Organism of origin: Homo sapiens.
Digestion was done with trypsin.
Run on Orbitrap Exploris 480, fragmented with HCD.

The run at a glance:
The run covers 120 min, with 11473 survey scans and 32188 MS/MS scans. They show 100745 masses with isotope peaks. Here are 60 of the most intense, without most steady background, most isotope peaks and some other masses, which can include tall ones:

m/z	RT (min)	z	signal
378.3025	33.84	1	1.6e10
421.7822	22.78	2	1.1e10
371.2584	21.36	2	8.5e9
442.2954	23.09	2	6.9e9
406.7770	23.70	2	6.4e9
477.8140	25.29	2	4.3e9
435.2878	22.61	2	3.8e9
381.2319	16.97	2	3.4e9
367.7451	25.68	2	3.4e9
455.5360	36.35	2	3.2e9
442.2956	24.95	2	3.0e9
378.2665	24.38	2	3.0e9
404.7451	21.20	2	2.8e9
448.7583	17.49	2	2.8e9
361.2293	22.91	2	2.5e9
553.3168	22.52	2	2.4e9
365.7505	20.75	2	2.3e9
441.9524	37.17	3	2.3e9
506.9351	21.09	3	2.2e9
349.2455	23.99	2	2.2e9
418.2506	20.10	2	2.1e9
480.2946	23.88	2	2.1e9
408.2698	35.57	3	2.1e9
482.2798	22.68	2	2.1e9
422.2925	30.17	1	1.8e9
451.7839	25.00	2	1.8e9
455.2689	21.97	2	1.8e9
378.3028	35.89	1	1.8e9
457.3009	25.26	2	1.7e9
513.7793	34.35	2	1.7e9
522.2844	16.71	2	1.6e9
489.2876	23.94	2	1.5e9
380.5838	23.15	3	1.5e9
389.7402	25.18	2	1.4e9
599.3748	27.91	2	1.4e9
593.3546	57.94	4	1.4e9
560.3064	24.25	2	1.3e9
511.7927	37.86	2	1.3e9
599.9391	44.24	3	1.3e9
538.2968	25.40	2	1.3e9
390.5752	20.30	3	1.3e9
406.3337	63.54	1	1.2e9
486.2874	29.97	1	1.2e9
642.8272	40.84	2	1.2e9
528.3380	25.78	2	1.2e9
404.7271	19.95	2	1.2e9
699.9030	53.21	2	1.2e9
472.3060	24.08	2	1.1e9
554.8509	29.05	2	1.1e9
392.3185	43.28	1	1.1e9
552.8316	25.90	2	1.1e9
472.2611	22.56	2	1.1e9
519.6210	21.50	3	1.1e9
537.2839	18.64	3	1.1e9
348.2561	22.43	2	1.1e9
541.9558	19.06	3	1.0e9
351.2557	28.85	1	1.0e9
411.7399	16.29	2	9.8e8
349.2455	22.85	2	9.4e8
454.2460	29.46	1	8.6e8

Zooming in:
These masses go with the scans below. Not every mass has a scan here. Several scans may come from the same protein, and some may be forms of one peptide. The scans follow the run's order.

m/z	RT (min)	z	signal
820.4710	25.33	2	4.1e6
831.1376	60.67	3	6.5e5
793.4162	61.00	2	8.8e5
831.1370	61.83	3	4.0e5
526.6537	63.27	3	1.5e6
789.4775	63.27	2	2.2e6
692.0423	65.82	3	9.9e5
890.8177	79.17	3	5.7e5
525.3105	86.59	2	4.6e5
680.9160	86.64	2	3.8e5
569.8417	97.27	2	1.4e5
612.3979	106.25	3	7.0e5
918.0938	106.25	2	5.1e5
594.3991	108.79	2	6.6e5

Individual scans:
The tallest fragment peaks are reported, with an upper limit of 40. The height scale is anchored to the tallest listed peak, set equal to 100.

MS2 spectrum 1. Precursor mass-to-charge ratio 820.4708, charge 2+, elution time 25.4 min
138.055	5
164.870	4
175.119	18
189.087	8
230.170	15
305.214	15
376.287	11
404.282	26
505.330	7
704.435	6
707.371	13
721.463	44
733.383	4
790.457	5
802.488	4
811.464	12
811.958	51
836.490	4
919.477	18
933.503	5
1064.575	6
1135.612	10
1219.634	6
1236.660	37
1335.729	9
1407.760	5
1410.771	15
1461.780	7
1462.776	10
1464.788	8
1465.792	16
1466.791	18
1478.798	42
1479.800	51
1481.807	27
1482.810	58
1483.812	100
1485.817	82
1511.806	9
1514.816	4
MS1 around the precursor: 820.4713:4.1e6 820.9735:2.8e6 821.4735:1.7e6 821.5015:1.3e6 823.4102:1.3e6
Candidate: [TMTpro]-VTANNDK[TMTpro]NR 99%
Ions assigned: 175.119 y1 | 721.463 y3 | 836.490 y4 | 1064.575 y6 | 1135.612 y7 | 1236.660 y8 | 404.282 b1 | 505.330 b2 | 919.477 b6 | 704.435 y3-NH3 | 933.503 y5-NH3 | 1219.634 y8-NH3 | 376.287 a1 | 811.464 p-H2O(2+) | 811.958 p-NH3(2+) | 305.214 intact tag

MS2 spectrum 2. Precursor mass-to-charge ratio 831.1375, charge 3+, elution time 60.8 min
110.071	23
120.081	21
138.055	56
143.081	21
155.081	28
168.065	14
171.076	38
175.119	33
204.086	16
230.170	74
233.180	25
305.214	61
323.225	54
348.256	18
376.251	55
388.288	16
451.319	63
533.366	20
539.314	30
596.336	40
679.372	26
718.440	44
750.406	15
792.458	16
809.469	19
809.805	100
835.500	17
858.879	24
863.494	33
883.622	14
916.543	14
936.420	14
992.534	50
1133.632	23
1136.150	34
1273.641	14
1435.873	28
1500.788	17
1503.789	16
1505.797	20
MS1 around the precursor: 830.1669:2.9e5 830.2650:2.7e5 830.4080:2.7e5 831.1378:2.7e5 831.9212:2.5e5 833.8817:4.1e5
Candidate: [TMTpro]-AYGPGIEPTGN[Deamidated]M[Oxidation]VK[TMTpro]K[TMTpro] 65% / [TMTpro]-AYGPGIEP[Oxidation]TGN[Deamidated]MVK[TMTpro]K[TMTpro] 25%
The peaks do not settle the modification site.
Ions assigned, taking the likeliest candidate: 451.319 y1 | 883.622 y2 | 376.251 b1 | 539.314 b2 | 596.336 b3 | 750.406 b5 | 863.494 b6 | 992.534 b7 | 1435.873 y8-CH4SO | 348.256 a1 | 835.500 a6 | 809.805 p-CH4SO(3+) | 305.214 intact tag

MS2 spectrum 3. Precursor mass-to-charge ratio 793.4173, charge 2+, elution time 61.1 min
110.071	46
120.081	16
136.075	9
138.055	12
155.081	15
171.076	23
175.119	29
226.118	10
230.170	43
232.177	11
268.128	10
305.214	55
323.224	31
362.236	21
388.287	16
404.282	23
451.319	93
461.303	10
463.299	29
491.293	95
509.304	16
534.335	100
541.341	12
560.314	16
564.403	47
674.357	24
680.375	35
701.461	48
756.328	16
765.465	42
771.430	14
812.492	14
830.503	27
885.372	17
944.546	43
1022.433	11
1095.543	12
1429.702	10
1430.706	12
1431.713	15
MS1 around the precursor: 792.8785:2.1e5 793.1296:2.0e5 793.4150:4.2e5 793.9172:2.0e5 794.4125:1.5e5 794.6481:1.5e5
Candidate: [TMTpro]-WC[Trioxidation]NEHLK[TMTpro] 90%
Ions assigned: 451.319 y1 | 564.403 y2 | 701.461 y3 | 830.503 y4 | 944.546 y5 | 1095.543 y6 | 491.293 b1 | 756.328 b3 | 885.372 b4 | 1022.433 b5 | 812.492 y4-H2O | 463.299 a1 | 110.071 imm. H | 305.214 intact tag

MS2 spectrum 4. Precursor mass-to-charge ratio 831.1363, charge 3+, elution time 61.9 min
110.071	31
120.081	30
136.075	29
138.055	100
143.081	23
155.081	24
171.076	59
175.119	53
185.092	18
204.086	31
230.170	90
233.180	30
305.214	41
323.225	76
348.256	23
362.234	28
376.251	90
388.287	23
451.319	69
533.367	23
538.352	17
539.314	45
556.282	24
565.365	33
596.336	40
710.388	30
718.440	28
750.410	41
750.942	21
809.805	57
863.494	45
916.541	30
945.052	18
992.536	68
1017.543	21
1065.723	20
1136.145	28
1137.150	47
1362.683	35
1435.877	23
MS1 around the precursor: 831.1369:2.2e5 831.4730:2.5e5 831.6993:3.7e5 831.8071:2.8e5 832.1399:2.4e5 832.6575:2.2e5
Candidate: [TMTpro]-AYGPGIEPTGN[Deamidated]M[Oxidation]VK[TMTpro]K[TMTpro] 90%
Ions assigned: 451.319 y1 | 565.365 y4(2+) | 376.251 b1 | 539.314 b2 | 596.336 b3 | 750.410 b5 | 863.494 b6 | 992.536 b7 | 1362.683 b11 | 1065.723 y4-CH4SO | 533.367 y4-CH4SO(2+) | 1435.877 y8-CH4SO | 348.256 a1 | 809.805 p-CH4SO(3+) | 136.075 imm. Y | 305.214 intact tag

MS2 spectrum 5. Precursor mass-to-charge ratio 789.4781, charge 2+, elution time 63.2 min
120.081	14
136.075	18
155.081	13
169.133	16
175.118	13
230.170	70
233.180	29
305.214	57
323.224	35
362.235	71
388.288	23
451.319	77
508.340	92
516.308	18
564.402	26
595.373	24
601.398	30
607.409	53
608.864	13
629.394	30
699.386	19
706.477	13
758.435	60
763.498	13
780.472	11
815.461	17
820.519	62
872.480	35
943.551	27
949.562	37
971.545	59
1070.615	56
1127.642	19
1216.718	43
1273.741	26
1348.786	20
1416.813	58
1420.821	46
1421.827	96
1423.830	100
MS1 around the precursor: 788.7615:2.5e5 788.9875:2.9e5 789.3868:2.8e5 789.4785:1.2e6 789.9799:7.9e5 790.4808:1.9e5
Candidate: [TMTpro]-GPGLEGGVVGK[TMTpro] 99%
Ions assigned: 451.319 y1 | 508.340 y2 | 607.409 y3 | 706.477 y4 | 763.498 y5 | 820.519 y6 | 949.562 y7 | 1216.718 y10 | 608.864 y10(2+) | 362.235 b1 | 516.308 b3 | 629.394 b4 | 758.435 b5 | 815.461 b6 | 872.480 b7 | 971.545 b8 | 1070.615 b9 | 1127.642 b10 | 601.398 a4 | 943.551 a8 | 780.472 p-H2O(2+) | 155.081 int(PG) | 305.214 intact tag

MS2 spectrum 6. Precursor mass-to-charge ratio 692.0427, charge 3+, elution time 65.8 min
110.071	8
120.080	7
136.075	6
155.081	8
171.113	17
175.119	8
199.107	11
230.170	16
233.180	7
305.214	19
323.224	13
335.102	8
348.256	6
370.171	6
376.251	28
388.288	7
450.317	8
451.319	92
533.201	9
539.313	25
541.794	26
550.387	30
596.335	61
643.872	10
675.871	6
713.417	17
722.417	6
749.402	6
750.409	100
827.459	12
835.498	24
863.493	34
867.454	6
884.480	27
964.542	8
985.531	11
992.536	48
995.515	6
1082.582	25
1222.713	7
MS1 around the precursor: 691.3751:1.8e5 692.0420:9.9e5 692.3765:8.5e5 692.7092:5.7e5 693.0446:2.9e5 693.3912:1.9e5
Against scan 4, this peptide measures about 417.28 Da lighter. Shared peaks include that scan's b1, b2, b3, b5, b6, b7 and y1.
Candidate: [TMTpro]-AYGPGIEPTGNM[Dioxidation]VK[TMTpro] 90%
Ions assigned: 451.319 y1 | 550.387 y2 | 713.417 y3 | 827.459 y4 | 884.480 y5 | 985.531 y6 | 1082.582 y7 | 541.794 y7(2+) | 376.251 b1 | 539.313 b2 | 596.335 b3 | 750.409 b5 | 863.493 b6 | 992.536 b7 | 867.454 y5-NH3 | 348.256 a1 | 722.417 a5 | 835.498 a6 | 964.542 a7 | 155.081 int(GP) | 171.113 int(GI) | 199.107 int(PT) | 335.102 int(GNM[Dioxidation]) | 370.171 int(PTGN) | 533.201 int(PTGNM[Dioxidation]) | 136.075 imm. Y | 305.214 intact tag

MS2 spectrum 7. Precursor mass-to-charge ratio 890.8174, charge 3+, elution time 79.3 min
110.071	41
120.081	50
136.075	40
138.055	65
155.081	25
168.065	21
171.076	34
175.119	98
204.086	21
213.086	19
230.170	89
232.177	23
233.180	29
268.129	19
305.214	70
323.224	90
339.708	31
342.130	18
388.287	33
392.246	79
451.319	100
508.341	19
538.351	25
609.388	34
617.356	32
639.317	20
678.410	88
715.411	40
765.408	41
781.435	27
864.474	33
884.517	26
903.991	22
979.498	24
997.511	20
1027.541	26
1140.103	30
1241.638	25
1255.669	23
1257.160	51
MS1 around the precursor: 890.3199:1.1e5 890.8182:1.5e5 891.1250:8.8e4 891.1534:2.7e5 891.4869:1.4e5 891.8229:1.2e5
Candidate: [TMTpro]-SPFEVYVDK[TMTpro]SQ[Deamidated]GDASK[TMTpro] 98%
Ions assigned: 451.319 y1 | 538.351 y2 | 609.388 y3 | 781.435 y5 | 997.511 y7 | 715.411 y8(2+) | 903.991 y11(2+) | 1140.103 y15(2+) | 392.246 b1 | 765.408 b4 | 864.474 b5 | 1027.541 b6 | 1241.638 b8 | 979.498 y7-H2O | 120.081 imm. F | 136.075 imm. Y | 305.214 intact tag

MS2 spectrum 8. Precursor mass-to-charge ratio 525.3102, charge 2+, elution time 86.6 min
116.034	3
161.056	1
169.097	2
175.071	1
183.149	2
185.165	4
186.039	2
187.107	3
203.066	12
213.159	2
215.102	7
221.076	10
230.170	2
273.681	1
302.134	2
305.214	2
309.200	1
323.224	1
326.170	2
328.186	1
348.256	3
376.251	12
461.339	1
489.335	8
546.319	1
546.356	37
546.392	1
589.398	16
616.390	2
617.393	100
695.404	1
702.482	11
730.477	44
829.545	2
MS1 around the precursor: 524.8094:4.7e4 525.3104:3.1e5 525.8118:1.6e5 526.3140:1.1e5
Candidate: [TMTpro]-ALGALVDS 99%
Ions assigned: 221.076 y2 | 376.251 b1 | 489.335 b2 | 546.356 b3 | 617.393 b4 | 730.477 b5 | 829.545 b6 | 203.066 y2-H2O | 302.134 y3-H2O | 348.256 a1 | 461.339 a2 | 589.398 a4 | 702.482 a5 | 185.165 int(LV-CO) | 187.107 int(VD-CO) | 213.159 int(LV) | 215.102 int(VD) | 328.186 int(LVD) | 305.214 intact tag

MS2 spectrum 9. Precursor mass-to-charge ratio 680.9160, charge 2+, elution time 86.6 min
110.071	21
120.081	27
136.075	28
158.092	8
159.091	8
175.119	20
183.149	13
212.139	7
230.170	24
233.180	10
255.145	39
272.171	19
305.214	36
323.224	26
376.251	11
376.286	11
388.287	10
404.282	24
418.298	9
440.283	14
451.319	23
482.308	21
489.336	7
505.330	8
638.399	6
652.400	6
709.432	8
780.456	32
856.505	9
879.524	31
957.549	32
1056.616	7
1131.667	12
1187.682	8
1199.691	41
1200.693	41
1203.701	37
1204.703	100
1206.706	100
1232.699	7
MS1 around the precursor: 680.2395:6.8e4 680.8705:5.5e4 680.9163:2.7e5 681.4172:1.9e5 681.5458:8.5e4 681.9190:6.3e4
Candidate: [TMTpro]-VTFAGVPIPR 99%
Ions assigned: 175.119 y1 | 272.171 y2 | 482.308 y4 | 638.399 y6 | 709.432 y7 | 856.505 y8 | 957.549 y9 | 404.282 b1 | 505.330 b2 | 652.400 b3 | 780.456 b5 | 879.524 b6 | 158.092 y1-NH3 | 255.145 y2-NH3 | 376.286 a1 | 120.081 imm. F | 305.214 intact tag

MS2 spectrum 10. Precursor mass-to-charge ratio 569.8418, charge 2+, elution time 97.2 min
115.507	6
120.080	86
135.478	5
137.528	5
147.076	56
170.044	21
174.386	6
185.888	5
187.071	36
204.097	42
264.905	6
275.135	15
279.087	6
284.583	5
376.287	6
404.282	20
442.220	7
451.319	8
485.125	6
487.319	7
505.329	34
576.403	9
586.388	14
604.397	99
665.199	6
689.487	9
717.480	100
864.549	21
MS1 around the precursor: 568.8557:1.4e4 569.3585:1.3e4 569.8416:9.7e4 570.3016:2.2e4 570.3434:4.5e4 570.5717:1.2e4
Candidate: [TMTpro]-VTVLFAGQ 99%
Ions assigned: 147.076 y1 | 204.097 y2 | 275.135 y3 | 404.282 b1 | 505.329 b2 | 604.397 b3 | 717.480 b4 | 864.549 b5 | 187.071 y2-NH3 | 487.319 b2-H2O | 586.388 b3-H2O | 376.287 a1 | 576.403 a3 | 689.487 a4 | 120.080 imm. F

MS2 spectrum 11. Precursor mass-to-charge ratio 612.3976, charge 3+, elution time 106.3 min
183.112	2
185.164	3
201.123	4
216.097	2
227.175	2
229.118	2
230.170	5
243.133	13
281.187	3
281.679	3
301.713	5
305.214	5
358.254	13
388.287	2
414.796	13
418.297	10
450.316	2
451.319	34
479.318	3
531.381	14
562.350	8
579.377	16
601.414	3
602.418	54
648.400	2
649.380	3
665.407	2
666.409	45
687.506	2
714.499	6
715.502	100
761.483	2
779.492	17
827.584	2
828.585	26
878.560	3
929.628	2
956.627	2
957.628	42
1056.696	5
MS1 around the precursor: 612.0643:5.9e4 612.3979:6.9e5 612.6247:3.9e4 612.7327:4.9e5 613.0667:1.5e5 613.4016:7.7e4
Candidate: [TMTpro]-LIALLEVLSQK[TMTpro] 99%
Ions assigned: 451.319 y1 | 579.377 y2 | 666.409 y3 | 779.492 y4 | 878.560 y5 | 418.297 b1 | 531.381 b2 | 602.418 b3 | 715.502 b4 | 828.585 b5 | 957.628 b6 | 1056.696 b7 | 562.350 y2-NH3 | 281.679 y2-NH3(2+) | 648.400 y3-H2O | 649.380 y3-NH3 | 761.483 y4-H2O | 687.506 a4 | 929.628 a6 | 183.112 int(LS-H2O) | 201.123 int(LS) | 216.097 int(SQ) | 227.175 int(LL) | 229.118 int(EV) | 243.133 int(LE) | 305.214 intact tag

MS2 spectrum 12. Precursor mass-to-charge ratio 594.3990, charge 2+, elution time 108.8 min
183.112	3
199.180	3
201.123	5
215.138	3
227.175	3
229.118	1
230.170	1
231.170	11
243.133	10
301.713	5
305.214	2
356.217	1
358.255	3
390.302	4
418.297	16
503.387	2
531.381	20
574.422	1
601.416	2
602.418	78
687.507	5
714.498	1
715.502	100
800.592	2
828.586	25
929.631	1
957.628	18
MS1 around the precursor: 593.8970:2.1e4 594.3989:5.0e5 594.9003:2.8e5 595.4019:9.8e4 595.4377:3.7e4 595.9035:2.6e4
Against scan 11, the neutral mass is about 647.39 Da lighter. The peaks in common include that scan's b1, b2, b3, b4, b5 and b6. Shifted by that mass: scan 11's y5 to 231.170 (y2 here).
Candidate: [TMTpro]-LIALLEVL 99%
Ions assigned: 231.170 y2 | 418.297 b1 | 531.381 b2 | 602.418 b3 | 715.502 b4 | 828.586 b5 | 957.628 b6 | 390.302 a1 | 503.387 a2 | 574.422 a3 | 687.507 a4 | 800.592 a5 | 929.631 a6 | 199.180 int(LL-CO) | 201.123 int(EV-CO) | 215.138 int(LE-CO) | 227.175 int(LL) | 229.118 int(EV) | 243.133 int(LE) | 356.217 int(LLE) | 305.214 intact tag

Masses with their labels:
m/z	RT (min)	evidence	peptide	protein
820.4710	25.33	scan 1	[TMTpro]-VTANNDK[TMTpro]NR	FLNA
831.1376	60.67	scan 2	[TMTpro]-AYGPGIEPTGN[Deamidated]M[Oxidation]VK[TMTpro]K[TMTpro] (site uncertain)	FLNA
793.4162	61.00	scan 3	[TMTpro]-WC[Trioxidation]NEHLK[TMTpro]	FLNA (or a close relative)
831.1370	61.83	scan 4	[TMTpro]-AYGPGIEPTGN[Deamidated]M[Oxidation]VK[TMTpro]K[TMTpro]	FLNA
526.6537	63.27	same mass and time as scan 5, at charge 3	[TMTpro]-GPGLEGGVVGK[TMTpro]	FLNA
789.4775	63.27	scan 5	[TMTpro]-GPGLEGGVVGK[TMTpro]	FLNA
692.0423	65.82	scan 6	[TMTpro]-AYGPGIEPTGNM[Dioxidation]VK[TMTpro]	FLNA
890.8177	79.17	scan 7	[TMTpro]-SPFEVYVDK[TMTpro]SQ[Deamidated]GDASK[TMTpro]	FLNA
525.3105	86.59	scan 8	[TMTpro]-ALGALVDS	FLNA (or a close relative)
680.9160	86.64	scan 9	[TMTpro]-VTFAGVPIPR	FLNA
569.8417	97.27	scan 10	[TMTpro]-VTVLFAGQ	FLNA (or a close relative)
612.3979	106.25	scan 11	[TMTpro]-LIALLEVLSQK[TMTpro]	FLNA (or a close relative)
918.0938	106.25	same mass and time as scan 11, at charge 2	[TMTpro]-LIALLEVLSQK[TMTpro]	FLNA (or a close relative)
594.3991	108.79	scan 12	[TMTpro]-LIALLEVL	FLNA (or a close relative)

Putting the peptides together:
- Scans 1, 2, 3, 4, 5, 6, 7, 8, 9, 10, 11 and 12: 11 peptides of Filamin-A (FLNA, P21333). These scans cover residues 52-58, 77-87, 197-204, 286-300, 332-340, 356-363, 368-383, 458-467 and 583-593 of its 2647 residues. 5 of the peptides could also come from a close relative.